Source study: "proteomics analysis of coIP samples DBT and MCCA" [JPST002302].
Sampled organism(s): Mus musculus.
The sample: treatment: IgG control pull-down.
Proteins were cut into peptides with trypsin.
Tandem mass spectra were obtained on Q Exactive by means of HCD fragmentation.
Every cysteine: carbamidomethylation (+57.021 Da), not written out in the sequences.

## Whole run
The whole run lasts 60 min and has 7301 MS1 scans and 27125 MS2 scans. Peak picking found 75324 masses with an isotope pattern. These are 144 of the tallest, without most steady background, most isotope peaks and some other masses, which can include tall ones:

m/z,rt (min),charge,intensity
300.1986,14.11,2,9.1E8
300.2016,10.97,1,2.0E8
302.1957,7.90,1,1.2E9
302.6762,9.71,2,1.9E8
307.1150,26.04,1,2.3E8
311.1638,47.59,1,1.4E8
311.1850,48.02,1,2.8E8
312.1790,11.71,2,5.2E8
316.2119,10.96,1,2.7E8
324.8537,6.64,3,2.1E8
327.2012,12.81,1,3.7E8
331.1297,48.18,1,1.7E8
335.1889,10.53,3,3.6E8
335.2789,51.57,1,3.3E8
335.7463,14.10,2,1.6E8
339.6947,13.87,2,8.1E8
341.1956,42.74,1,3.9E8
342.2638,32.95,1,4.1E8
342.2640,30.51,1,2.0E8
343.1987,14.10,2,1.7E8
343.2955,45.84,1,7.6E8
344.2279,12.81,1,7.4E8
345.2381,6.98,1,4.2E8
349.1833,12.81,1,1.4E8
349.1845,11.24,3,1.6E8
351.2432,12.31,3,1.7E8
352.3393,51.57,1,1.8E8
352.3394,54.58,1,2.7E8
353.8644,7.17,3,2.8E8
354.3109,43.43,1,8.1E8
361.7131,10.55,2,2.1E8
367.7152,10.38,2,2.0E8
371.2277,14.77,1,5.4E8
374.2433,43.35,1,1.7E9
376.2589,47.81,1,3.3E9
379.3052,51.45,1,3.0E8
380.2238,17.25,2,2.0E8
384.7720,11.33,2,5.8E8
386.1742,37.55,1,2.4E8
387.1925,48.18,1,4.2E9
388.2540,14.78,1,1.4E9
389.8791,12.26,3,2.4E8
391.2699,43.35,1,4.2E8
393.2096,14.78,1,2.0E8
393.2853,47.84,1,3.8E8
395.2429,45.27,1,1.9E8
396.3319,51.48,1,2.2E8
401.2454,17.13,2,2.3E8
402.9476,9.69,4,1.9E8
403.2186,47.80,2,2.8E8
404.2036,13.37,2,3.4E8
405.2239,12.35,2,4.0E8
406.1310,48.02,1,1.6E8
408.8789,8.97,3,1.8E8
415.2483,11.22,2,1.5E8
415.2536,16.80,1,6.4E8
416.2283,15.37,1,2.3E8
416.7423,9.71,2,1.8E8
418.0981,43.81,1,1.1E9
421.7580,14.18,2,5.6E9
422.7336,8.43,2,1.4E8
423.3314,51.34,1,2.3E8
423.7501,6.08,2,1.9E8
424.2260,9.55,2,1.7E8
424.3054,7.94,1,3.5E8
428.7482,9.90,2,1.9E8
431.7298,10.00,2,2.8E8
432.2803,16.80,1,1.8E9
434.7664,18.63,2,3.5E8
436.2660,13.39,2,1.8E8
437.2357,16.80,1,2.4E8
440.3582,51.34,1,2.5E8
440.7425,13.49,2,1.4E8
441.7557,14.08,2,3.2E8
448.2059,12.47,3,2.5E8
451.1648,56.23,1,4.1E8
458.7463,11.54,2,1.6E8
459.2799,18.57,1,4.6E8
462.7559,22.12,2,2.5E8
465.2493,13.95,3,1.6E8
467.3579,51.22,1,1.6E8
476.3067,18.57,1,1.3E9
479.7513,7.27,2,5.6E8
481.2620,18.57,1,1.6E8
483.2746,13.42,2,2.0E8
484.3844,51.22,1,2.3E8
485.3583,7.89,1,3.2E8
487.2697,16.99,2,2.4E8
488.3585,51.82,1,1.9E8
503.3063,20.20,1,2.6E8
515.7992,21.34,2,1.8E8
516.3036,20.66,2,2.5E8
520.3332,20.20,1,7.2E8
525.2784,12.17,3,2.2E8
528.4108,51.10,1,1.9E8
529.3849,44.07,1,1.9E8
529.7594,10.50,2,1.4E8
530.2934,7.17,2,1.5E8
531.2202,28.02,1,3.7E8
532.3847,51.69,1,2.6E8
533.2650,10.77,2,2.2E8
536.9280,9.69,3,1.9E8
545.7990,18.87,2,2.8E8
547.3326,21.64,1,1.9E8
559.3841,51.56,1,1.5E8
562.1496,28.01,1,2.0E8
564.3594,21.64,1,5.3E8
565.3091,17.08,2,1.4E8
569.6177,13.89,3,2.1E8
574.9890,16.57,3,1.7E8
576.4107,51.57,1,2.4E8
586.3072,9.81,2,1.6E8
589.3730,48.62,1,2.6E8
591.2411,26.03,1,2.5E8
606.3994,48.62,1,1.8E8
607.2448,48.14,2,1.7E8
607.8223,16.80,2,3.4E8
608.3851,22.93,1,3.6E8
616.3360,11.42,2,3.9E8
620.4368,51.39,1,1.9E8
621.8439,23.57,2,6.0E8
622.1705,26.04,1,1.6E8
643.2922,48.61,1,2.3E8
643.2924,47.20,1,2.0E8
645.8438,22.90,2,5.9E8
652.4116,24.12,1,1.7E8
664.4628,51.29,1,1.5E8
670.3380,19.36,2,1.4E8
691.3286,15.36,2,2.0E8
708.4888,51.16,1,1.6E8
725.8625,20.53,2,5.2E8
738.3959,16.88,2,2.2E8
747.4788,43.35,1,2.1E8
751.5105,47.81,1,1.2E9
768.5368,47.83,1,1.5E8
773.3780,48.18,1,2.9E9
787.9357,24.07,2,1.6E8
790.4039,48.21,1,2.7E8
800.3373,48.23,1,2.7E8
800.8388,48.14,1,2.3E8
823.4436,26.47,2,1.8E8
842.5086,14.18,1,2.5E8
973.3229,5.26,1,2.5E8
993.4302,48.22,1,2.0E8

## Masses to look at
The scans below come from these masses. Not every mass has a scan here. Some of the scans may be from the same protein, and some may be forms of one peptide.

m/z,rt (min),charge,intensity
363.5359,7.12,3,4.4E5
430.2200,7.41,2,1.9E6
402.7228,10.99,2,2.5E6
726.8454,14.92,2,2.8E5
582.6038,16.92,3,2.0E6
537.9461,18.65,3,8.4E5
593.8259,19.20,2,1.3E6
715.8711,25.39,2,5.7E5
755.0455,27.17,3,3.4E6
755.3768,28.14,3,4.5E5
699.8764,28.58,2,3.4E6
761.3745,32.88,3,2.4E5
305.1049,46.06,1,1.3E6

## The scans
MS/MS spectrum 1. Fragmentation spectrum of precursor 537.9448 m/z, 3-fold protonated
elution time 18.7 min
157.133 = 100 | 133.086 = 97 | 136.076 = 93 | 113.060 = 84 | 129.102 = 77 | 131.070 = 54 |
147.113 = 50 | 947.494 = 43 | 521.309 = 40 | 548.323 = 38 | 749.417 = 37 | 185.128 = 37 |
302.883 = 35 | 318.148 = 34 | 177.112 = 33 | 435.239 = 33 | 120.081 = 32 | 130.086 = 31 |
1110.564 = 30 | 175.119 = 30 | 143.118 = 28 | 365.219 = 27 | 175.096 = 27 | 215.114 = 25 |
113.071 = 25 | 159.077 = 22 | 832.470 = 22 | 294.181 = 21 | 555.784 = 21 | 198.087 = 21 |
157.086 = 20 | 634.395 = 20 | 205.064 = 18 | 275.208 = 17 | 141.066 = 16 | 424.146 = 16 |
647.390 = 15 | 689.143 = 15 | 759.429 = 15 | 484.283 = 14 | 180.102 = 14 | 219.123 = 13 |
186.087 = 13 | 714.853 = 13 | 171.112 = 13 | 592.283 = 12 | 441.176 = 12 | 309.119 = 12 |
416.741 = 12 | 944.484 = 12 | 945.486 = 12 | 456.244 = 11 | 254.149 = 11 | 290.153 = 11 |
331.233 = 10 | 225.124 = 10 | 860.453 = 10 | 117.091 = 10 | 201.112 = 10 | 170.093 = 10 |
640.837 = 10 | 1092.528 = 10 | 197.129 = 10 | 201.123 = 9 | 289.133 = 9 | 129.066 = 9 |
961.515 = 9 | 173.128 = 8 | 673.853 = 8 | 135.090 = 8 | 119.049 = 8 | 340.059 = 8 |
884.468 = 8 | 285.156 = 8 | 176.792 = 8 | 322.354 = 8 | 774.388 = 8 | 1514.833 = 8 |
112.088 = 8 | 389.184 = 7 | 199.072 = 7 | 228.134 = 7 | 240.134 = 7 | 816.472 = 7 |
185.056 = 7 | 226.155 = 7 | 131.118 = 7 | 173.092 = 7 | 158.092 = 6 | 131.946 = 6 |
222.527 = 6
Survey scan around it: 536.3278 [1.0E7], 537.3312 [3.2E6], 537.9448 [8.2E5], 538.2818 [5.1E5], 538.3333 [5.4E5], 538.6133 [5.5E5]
Match: ALM(ox)GLYN(deam)GQVLCKK
Assignment confidence: near certain, 99%
From: Trifunctional enzyme subunit alpha, mitochondrial (Hadha, Q8BMS1)
Interpreted peaks:
147.113: y(1)
275.208: y(2)
435.239: y(3)
548.323: y(4)
647.390: y(5)
832.470: y(7)
416.741: y(7)^2+
947.494: y(8)
1110.564: y(9)
555.784: y(9)^2+
640.837: y(11)^2+
185.128: b(2)
389.184: b(4)
129.102: y(1)-18
130.086: y(1)-17
157.133: a(2)
285.156: internal-GQV
318.148: internal-LM(ox)G
136.076: imm. Y

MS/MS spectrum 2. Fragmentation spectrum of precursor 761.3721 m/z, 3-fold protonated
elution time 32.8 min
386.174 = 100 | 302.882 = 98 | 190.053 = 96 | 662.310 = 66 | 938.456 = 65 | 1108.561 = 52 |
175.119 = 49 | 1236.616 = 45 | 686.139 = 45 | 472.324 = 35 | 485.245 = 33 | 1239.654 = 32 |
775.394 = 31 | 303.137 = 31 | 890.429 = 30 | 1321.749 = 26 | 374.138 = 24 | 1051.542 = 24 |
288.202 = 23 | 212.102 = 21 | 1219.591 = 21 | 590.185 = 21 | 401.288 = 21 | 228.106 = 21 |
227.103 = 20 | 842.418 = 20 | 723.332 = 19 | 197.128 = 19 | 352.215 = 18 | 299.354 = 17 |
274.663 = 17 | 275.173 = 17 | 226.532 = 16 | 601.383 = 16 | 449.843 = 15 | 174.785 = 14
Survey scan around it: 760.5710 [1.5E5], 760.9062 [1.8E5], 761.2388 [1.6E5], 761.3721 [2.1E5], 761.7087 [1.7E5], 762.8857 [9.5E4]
Match: (ac)-M(ox)LTVPEM(ox)GLQGLYISSSPER
Assignment confidence: near certain, 99%
From: Heat shock 70 kDa protein 12B (Hspa12b, Q9CZJ2)
Interpreted peaks:
175.119: y(1)
662.310: y(6)
775.394: y(7)
938.456: y(8)
1051.542: y(9)
1108.561: y(10)
1236.616: y(11)
890.429: y(16)^2+
190.053: b(1)
303.137: b(2)
1219.591: y(11)-17
386.174: b(3)-18
485.245: b(4)-18
197.128: internal-VP
227.103: internal-PE
374.138: internal-PEM(ox)

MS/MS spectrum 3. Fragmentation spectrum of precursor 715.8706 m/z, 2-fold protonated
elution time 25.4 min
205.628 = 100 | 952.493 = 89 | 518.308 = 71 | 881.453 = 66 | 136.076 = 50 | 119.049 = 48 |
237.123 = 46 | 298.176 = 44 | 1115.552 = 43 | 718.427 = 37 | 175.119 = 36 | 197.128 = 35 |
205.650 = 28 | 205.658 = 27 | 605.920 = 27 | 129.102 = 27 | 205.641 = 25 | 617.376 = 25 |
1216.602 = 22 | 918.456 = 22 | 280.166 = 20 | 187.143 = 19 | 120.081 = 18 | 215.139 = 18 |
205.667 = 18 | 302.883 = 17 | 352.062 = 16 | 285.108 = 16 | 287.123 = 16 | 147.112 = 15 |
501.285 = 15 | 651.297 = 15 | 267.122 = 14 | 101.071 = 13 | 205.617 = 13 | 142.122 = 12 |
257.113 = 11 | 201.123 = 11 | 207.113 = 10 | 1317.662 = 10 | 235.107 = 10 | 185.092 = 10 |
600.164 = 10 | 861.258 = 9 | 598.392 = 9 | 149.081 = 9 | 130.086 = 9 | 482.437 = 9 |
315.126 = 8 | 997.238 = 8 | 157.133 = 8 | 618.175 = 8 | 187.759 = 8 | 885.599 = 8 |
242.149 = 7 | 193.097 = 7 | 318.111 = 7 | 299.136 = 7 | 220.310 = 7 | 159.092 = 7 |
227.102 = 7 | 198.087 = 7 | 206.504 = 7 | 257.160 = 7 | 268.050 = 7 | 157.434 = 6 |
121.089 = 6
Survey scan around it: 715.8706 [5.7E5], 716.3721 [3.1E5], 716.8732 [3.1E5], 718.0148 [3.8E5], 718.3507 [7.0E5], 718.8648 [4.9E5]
Match: LTTYAM(diox)TVPFVR
Assignment confidence: very likely, 90%
From: Trifunctional enzyme subunit alpha, mitochondrial (Hadha, Q8BMS1)
Interpreted peaks:
175.119: y(1)
518.308: y(4)
617.376: y(5)
718.427: y(6)
881.453: y(7)
952.493: y(8)
1115.552: y(9)
1216.602: y(10)
1317.662: y(11)
215.139: b(2)
257.160: y(2)-17
501.285: y(4)-17
197.128: b(2)-18
298.176: b(3)-18
187.143: a(2)
201.123: internal-TV
207.113: internal-YA-28
235.107: internal-YA
120.081: imm. F
136.076: imm. Y

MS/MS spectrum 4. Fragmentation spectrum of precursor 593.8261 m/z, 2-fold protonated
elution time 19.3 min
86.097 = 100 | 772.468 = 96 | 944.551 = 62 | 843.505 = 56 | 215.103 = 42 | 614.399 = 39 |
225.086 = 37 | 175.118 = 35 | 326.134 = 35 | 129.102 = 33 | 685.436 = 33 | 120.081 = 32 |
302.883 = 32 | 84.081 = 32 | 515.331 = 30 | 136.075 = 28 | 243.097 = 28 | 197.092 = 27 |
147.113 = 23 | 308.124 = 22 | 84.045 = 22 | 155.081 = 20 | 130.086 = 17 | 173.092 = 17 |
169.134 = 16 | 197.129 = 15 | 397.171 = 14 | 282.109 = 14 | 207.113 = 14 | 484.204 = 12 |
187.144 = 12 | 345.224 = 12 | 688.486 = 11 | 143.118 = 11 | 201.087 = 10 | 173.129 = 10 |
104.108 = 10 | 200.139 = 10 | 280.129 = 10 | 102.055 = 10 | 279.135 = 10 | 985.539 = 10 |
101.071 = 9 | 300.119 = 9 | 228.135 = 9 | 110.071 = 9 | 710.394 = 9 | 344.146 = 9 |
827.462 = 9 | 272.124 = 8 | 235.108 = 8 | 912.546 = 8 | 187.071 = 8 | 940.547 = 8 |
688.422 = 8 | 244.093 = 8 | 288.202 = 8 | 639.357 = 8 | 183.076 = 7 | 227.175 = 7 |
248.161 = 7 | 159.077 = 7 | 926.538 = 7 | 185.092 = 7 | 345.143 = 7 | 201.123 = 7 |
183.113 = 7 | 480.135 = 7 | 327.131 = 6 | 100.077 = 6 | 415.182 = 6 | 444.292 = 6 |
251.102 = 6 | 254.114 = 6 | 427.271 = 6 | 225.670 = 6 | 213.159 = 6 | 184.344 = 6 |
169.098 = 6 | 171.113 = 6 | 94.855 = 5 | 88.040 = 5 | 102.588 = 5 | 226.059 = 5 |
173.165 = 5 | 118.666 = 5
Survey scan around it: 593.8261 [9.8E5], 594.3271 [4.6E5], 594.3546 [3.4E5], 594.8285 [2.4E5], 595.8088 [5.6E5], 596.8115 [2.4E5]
Match: (+26)-DTTASAVAVGLR
Assignment confidence: very likely, 85%
From: Trifunctional enzyme subunit alpha, mitochondrial (Hadha, Q8BMS1)
Interpreted peaks:
175.118: y(1)
288.202: y(2)
345.224: y(3)
444.292: y(4)
515.331: y(5)
614.399: y(6)
685.436: y(7)
772.468: y(8)
843.505: y(9)
944.551: y(10)
243.097: b(2)
344.146: b(3)
415.182: b(4)
926.538: y(10)-18
225.086: b(2)-18
326.134: b(3)-18
397.171: b(4)-18
484.204: b(5)-18
215.103: a(2)
143.118: internal-AV-28
155.081: internal-TA-18
159.077: internal-AS
171.113: internal-AV
173.092: internal-TA
228.135: internal-AVG
86.097: imm. L/I
88.040: imm. D

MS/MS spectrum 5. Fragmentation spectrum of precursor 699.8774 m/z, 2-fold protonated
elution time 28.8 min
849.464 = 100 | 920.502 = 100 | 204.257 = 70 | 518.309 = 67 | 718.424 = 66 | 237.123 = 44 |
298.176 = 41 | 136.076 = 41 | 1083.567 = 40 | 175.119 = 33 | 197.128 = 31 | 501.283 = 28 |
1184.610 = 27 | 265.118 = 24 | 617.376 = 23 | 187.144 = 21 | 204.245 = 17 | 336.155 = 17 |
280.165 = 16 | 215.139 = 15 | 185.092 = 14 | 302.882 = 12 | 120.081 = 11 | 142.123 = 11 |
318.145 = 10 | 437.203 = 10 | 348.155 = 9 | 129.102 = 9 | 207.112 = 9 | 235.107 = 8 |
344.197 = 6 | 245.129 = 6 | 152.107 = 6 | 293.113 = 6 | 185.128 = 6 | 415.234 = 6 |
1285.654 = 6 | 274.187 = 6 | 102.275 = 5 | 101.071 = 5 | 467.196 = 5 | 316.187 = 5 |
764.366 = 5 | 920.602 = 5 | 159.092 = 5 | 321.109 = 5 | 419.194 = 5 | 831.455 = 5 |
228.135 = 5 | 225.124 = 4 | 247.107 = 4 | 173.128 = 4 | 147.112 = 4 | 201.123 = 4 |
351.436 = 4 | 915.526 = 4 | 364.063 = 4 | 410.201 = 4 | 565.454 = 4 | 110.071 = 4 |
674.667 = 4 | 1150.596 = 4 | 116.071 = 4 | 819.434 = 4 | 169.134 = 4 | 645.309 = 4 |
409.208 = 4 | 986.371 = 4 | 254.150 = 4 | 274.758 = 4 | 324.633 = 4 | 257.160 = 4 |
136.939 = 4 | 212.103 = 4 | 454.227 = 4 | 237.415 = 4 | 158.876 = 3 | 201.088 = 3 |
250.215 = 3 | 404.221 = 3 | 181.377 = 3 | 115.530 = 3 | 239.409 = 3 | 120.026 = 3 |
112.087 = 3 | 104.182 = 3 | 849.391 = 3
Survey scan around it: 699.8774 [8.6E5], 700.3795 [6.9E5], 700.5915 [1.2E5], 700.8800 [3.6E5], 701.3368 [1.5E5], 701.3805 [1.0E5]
Compared with scan 3, the neutral mass is about 31.99 Da lighter. Recurring here: that scan's b(2), y(1), y(4), y(5) and y(6). Moved by the same mass: scan 3's y(7) to 849.464, y(8) to 920.502, y(9) to 1083.567, y(10) to 1184.610, y(11) to 1285.654.
Match: LTTYAMTVPFVR
Assignment confidence: near certain, 99%
From: Trifunctional enzyme subunit alpha, mitochondrial (Hadha, Q8BMS1)
Interpreted peaks:
175.119: y(1)
274.187: y(2)
518.309: y(4)
617.376: y(5)
718.424: y(6)
849.464: y(7)
920.502: y(8)
1083.567: y(9)
1184.610: y(10)
1285.654: y(11)
215.139: b(2)
316.187: b(3)
257.160: y(2)-17
501.283: y(4)-17
831.455: y(7)-18
197.128: b(2)-18
298.176: b(3)-18
764.366: b(7)-18
187.144: a(2)
173.128: internal-TV-28
201.123: internal-TV
207.112: internal-YA-28
235.107: internal-YA
237.123: internal-TY-28
245.129: internal-PF
247.107: internal-TY-18
265.118: internal-TY
318.145: internal-TYA-18
336.155: internal-TYA
344.197: internal-VPF
437.203: internal-TTYA
467.196: internal-TYAM
112.087: imm. R-17
120.081: imm. F
136.076: imm. Y

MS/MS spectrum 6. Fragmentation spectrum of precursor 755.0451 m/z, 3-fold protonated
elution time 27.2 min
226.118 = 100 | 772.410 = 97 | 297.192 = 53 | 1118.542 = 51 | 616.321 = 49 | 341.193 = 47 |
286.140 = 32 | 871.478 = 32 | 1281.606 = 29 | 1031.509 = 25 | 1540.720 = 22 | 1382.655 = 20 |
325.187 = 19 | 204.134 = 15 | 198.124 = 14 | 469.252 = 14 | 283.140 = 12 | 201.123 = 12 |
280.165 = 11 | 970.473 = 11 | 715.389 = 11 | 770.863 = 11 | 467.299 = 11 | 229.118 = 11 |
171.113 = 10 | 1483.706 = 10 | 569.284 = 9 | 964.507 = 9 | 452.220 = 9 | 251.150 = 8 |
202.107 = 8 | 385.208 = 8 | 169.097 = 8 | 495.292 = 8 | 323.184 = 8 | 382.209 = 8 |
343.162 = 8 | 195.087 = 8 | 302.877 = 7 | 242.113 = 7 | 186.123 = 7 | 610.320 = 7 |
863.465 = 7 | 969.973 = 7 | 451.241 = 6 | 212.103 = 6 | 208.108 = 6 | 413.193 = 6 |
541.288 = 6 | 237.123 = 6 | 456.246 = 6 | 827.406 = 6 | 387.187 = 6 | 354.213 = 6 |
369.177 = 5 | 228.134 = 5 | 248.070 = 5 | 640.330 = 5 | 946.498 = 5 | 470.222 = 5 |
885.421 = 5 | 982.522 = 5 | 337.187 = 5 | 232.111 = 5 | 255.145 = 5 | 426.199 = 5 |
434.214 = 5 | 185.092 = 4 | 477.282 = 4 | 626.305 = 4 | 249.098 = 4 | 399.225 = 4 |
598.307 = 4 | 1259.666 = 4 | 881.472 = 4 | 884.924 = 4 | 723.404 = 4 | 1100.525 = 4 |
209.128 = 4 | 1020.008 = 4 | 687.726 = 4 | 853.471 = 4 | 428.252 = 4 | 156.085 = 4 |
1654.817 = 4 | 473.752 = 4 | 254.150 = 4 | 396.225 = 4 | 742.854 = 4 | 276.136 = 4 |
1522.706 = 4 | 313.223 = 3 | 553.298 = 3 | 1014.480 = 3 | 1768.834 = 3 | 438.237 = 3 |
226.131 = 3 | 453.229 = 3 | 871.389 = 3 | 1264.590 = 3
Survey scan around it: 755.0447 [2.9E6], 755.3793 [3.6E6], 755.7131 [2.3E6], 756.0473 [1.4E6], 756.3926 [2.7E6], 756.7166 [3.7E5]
Match: GPAVGIDLGTTYSCVGVFQHGK
Assignment confidence: near certain, 99%
From: Heat shock cognate 71 kDa protein (Hspa8, P63017)
Interpreted peaks:
204.134: y(2)
341.193: y(3)
469.252: y(4)
616.321: y(5)
715.389: y(6)
772.410: y(7)
871.478: y(8)
1031.509: y(9)
1118.542: y(10)
1281.606: y(11)
1382.655: y(12)
1483.706: y(13)
1540.720: y(14)
770.863: y(14)^2+
827.406: y(15)^2+
1768.834: y(16)
884.924: y(16)^2+
969.973: y(18)^2+
226.118: b(3)
325.187: b(4)
382.209: b(5)
495.292: b(6)
610.320: b(7)
723.404: b(8)
881.472: b(10)
982.522: b(11)
186.123: y(2)-18
323.184: y(3)-18
451.241: y(4)-18
1014.480: y(9)-17
1100.525: y(10)-18
1522.706: y(14)-18
208.108: b(3)-18
477.282: b(6)-18
863.465: b(10)-18
964.507: b(11)-18
198.124: a(3)
297.192: a(4)
354.213: a(5)
467.299: a(6)
169.097: internal-PA
171.113: internal-AV
195.087: internal-HG
201.123: internal-ID-28
228.134: internal-AVG
229.118: internal-ID
248.070: internal-SC
276.136: internal-FQ
286.140: internal-GID
385.208: internal-VGID
387.187: internal-DLGT
399.225: internal-GIDL
413.193: internal-FQH
553.298: internal-PAVGID
885.421: y(16)^2+ 13C
970.473: y(18)^2+ 13C

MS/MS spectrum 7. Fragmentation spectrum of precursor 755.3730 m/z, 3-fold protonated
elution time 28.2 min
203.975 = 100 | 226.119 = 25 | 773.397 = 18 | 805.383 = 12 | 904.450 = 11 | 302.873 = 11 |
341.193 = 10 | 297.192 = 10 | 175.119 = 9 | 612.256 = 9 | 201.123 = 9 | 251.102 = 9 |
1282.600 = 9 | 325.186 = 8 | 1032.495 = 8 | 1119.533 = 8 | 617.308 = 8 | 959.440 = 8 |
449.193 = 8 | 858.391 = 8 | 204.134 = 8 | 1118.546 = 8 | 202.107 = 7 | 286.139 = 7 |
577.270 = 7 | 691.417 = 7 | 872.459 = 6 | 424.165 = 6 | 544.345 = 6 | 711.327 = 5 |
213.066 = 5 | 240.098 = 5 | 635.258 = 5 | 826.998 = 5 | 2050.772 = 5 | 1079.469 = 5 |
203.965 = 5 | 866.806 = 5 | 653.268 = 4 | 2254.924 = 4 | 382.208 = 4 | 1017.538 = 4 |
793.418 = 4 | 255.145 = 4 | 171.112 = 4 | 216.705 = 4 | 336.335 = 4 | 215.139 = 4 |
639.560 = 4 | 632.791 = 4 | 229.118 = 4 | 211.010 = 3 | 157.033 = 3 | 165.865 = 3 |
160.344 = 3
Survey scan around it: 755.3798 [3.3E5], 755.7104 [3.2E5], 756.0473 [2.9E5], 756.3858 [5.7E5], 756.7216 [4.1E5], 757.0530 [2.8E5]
Against scan 6, this peptide measures about 0.98 Da heavier. The peaks in common include that scan's b(3), b(4), b(5), y(2) and y(3). Shifted by that mass: that scan's y(5) to 617.308, y(7) to 773.397, y(8) to 872.459, y(9) to 1032.495, y(10) to 1119.533.
Match: GPAVGIDLGTTYSCVGVFQ(deam)HGK
Assignment confidence: very likely, 95%
From: Heat shock cognate 71 kDa protein (Hspa8, P63017)
Interpreted peaks:
204.134: y(2)
341.193: y(3)
617.308: y(5)
773.397: y(7)
872.459: y(8)
1032.495: y(9)
1119.533: y(10)
1282.600: y(11)
226.119: b(3)
325.186: b(4)
382.208: b(5)
632.791: y(11)-18^2+
297.192: a(4)
286.139: internal-GID

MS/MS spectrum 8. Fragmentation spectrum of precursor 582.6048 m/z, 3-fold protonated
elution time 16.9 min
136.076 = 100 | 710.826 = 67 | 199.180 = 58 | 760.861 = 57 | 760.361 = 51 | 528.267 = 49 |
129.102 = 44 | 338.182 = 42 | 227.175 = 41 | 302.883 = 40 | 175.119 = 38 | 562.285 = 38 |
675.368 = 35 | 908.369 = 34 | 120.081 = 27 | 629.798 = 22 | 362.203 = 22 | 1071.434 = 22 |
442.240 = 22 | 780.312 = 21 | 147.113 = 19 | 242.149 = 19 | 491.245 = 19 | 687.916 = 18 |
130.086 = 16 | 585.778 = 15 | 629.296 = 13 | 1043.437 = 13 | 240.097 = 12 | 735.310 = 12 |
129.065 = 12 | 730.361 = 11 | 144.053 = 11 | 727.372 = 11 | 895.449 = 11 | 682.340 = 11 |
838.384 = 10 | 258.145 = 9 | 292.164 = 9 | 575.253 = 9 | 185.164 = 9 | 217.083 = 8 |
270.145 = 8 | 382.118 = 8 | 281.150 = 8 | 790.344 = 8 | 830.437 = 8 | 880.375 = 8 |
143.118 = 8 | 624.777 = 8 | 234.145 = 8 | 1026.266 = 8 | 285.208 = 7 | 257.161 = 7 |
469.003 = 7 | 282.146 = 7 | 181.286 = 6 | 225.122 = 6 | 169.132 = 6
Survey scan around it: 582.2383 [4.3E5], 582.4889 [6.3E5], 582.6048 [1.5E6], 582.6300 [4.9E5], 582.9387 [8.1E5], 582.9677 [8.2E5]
Match: AGLEQGSDAGYLAESQK, carrying a sodium ion in place of a proton (+21.982 Da) at an undetermined site
Assignment confidence: very likely, 90%
From: Trifunctional enzyme subunit alpha, mitochondrial (Hadha, Q8BMS1)
Interpreted peaks:
147.113: y(1)
362.203: y(3)
491.245: y(4)
562.285: y(5)
675.368: y(6)
895.449: y(8)
129.065: b(2)
242.149: b(3)
780.312: b(8)
908.369: b(10)
1071.434: b(11)
129.102: y(1)-18
130.086: y(1)-17
257.161: y(2)-18
258.145: y(2)-17
880.375: a(10)
1043.437: a(11)
136.076: imm. Y

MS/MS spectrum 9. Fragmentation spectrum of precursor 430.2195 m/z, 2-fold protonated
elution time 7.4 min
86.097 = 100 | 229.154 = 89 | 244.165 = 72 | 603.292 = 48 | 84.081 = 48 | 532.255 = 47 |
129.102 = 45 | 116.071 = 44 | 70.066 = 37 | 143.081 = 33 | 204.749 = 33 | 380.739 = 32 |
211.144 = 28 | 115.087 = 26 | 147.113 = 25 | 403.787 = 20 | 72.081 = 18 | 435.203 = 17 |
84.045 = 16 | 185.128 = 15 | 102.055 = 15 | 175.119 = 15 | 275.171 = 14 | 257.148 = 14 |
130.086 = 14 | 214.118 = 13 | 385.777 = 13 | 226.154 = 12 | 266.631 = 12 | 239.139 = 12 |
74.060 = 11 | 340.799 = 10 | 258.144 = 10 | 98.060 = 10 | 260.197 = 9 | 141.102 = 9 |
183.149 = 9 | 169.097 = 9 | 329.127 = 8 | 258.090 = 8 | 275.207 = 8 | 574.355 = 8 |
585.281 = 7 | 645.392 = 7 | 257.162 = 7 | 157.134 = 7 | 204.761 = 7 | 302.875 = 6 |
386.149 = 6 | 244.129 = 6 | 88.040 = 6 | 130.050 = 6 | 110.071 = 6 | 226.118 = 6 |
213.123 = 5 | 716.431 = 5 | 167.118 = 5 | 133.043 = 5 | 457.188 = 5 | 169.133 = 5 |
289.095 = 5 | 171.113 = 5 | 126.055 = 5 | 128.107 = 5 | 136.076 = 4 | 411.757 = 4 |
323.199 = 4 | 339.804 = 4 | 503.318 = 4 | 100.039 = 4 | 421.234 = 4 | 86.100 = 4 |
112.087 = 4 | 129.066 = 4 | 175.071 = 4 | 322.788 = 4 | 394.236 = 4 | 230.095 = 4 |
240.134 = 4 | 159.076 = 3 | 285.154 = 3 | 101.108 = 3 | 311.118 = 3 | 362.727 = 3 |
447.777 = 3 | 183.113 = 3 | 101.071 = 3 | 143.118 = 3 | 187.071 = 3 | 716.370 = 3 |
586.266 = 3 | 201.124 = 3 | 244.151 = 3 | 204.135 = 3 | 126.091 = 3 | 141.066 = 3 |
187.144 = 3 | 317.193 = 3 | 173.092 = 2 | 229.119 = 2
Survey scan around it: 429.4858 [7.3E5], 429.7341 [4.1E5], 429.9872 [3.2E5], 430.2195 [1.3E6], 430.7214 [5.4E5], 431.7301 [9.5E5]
Match: (+26)-VGELCAGK
Assignment confidence: likely, 75%
From: Vinculin (Vcl, Q64727), if the peptide is right
Interpreted peaks:
147.113: y(1)
204.135: y(2)
275.171: y(3)
435.203: y(4)
126.091: b(1)
183.113: b(2)
129.102: y(1)-18
130.086: y(1)-17
257.162: y(3)-18
258.144: y(3)-17
72.081: imm. V
84.045: imm. E-18
84.081: imm. K-17
86.097: imm. L/I
101.108: imm. K
102.055: imm. E
133.043: imm. C(cam)

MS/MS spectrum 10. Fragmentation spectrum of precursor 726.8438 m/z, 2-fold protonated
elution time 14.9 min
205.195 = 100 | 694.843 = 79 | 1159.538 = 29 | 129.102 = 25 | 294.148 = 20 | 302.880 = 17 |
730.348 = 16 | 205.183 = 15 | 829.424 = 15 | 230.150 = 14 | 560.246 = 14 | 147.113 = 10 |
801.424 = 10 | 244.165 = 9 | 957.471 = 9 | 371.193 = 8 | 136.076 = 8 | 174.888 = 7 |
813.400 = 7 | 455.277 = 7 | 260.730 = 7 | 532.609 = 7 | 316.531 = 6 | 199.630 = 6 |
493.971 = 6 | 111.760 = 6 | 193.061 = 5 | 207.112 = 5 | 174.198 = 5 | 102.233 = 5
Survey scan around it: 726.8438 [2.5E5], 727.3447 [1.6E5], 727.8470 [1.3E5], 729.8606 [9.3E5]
Match: (+26)-RFDDAVVQSDM(ox)K
Assignment confidence: likely, 65%
From: Heat shock cognate 71 kDa protein (Hspa8, P63017), if the peptide is right
Interpreted peaks:
147.113: y(1)
294.148: y(2)
560.246: b(4)
730.348: b(6)
829.424: b(7)
957.471: b(8)
1159.538: b(10)
129.102: y(1)-18
230.150: y(2)-64
801.424: a(7)
694.843: prec-64^2+

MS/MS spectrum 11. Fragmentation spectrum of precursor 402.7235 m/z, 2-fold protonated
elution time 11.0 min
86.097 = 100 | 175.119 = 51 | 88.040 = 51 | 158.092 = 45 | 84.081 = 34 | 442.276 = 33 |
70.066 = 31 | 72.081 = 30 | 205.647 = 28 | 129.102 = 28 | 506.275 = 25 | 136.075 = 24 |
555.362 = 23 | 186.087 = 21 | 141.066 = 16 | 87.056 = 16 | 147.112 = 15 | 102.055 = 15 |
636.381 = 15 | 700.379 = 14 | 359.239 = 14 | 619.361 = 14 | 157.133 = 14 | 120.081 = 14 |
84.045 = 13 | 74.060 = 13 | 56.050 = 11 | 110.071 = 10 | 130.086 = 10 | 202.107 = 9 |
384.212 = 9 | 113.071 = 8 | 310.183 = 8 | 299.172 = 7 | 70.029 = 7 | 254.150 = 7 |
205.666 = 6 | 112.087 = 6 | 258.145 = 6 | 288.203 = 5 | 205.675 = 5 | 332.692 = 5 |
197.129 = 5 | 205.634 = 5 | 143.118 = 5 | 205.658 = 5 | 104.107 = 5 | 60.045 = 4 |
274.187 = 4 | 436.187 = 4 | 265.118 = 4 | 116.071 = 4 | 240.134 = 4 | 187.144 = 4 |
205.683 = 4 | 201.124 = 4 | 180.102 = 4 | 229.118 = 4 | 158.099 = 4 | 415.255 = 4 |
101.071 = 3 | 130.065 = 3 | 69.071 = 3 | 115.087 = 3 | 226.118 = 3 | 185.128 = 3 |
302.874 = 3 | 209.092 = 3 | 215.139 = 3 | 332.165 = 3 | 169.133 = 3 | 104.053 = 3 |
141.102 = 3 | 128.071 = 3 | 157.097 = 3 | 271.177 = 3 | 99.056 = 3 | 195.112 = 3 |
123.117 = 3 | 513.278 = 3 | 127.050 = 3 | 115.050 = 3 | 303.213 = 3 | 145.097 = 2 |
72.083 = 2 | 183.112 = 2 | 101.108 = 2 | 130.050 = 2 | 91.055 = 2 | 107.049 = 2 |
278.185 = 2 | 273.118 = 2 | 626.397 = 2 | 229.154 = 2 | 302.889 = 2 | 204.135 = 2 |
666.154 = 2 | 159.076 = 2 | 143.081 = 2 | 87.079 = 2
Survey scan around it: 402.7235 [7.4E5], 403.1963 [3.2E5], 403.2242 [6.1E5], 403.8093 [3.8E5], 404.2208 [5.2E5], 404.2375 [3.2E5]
Match: NAIM(ox)AIR
Assignment confidence: near certain, 98%
From: Isocitrate dehydrogenase [NAD] subunit gamma 1, mitochondrial (Idh3g, P70404) (or a close relative)
Interpreted peaks:
175.119: y(1)
288.203: y(2)
359.239: y(3)
506.275: y(4)
619.361: y(5)
310.183: y(5)^2+
186.087: b(2)
299.172: b(3)
442.276: y(4)-64
555.362: y(5)-64
278.185: y(5)-64^2+
626.397: y(6)-64
87.056: a(1)
158.092: a(2)
271.177: a(3)
332.165: internal-AIM(ox)
86.097: imm. L/I
104.053: imm. M
112.087: imm. R-17

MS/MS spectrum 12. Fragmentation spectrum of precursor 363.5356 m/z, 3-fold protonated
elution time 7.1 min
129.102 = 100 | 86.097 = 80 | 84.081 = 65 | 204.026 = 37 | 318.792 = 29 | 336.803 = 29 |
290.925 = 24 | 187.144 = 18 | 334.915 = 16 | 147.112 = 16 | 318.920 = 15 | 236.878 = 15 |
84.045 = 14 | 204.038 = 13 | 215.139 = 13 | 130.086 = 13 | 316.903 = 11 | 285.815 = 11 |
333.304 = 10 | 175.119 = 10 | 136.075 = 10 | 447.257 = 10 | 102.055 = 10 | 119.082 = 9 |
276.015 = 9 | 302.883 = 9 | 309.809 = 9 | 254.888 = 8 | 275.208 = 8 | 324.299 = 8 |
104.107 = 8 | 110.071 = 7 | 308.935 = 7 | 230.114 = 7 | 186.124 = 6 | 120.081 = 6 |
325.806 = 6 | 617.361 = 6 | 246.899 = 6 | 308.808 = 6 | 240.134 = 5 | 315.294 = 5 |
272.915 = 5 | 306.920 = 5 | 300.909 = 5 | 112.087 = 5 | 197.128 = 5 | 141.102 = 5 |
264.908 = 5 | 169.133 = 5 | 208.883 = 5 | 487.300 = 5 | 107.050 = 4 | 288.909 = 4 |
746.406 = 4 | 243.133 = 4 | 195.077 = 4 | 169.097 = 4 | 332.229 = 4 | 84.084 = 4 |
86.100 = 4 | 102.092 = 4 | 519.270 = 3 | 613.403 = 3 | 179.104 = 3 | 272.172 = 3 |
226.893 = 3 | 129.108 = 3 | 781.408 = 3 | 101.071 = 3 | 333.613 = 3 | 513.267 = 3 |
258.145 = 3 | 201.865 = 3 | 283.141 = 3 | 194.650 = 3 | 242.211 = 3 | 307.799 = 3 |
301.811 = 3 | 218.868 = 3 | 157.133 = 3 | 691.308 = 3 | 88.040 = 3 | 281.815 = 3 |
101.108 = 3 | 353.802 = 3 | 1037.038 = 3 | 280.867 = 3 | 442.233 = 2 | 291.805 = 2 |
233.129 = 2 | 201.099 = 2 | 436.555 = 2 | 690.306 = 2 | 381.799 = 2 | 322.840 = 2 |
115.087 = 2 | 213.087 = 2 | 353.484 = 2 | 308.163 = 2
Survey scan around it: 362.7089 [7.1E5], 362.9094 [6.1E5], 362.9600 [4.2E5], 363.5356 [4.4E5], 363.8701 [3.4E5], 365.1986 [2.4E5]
Match: TQLEAVN(deam)GKK
Assignment confidence: very likely, 90%
From: Heat shock 70 kDa protein 12B (Hspa12b, Q9CZJ2)
Interpreted peaks:
147.112: y(1)
275.208: y(2)
332.229: y(3)
447.257: y(4)
617.361: y(6)
746.406: y(7)
230.114: b(2)
129.102: y(1)-18
130.086: y(1)-17
213.087: b(2)-17
84.045: imm. E-18
84.081: imm. K-17
86.097: imm. L/I
101.071: imm. Q
101.108: imm. K
102.055: imm. E

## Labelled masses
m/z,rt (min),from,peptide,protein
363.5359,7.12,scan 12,TQLEAVN(deam)GKK,Hspa12b
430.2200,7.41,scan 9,(+26)-VGELCAGK (uncertain),"Vcl, if the peptide is right"
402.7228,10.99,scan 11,NAIM(ox)AIR,Idh3g (or a close relative)
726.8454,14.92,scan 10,(+26)-RFDDAVVQSDM(ox)K (uncertain),"Hspa8, if the peptide is right"
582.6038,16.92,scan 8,AGLEQGSDAGYLAESQK + a sodium ion in place of a proton (+21.982 Da) (site open),Hadha
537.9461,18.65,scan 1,ALM(ox)GLYN(deam)GQVLCKK,Hadha
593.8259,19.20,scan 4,(+26)-DTTASAVAVGLR,Hadha
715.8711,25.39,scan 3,LTTYAM(diox)TVPFVR,Hadha
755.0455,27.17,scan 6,GPAVGIDLGTTYSCVGVFQHGK,Hspa8
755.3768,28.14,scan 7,GPAVGIDLGTTYSCVGVFQ(deam)HGK,Hspa8
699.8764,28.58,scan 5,LTTYAMTVPFVR,Hadha
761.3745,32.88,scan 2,(ac)-M(ox)LTVPEM(ox)GLQGLYISSSPER,Hspa12b
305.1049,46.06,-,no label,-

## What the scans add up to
- Scans 1, 3, 4, 5 and 8: 4 peptides of Trifunctional enzyme subunit alpha, mitochondrial (Hadha, Q8BMS1). These scans cover residues 268-279, 310-326, 338-351 and 520-531 of its 763 residues.
- Scans 2 and 12: 2 peptides of Heat shock 70 kDa protein 12B (Hspa12b, Q9CZJ2). These scans cover residues 1-20 and 157-166 of its 685 residues.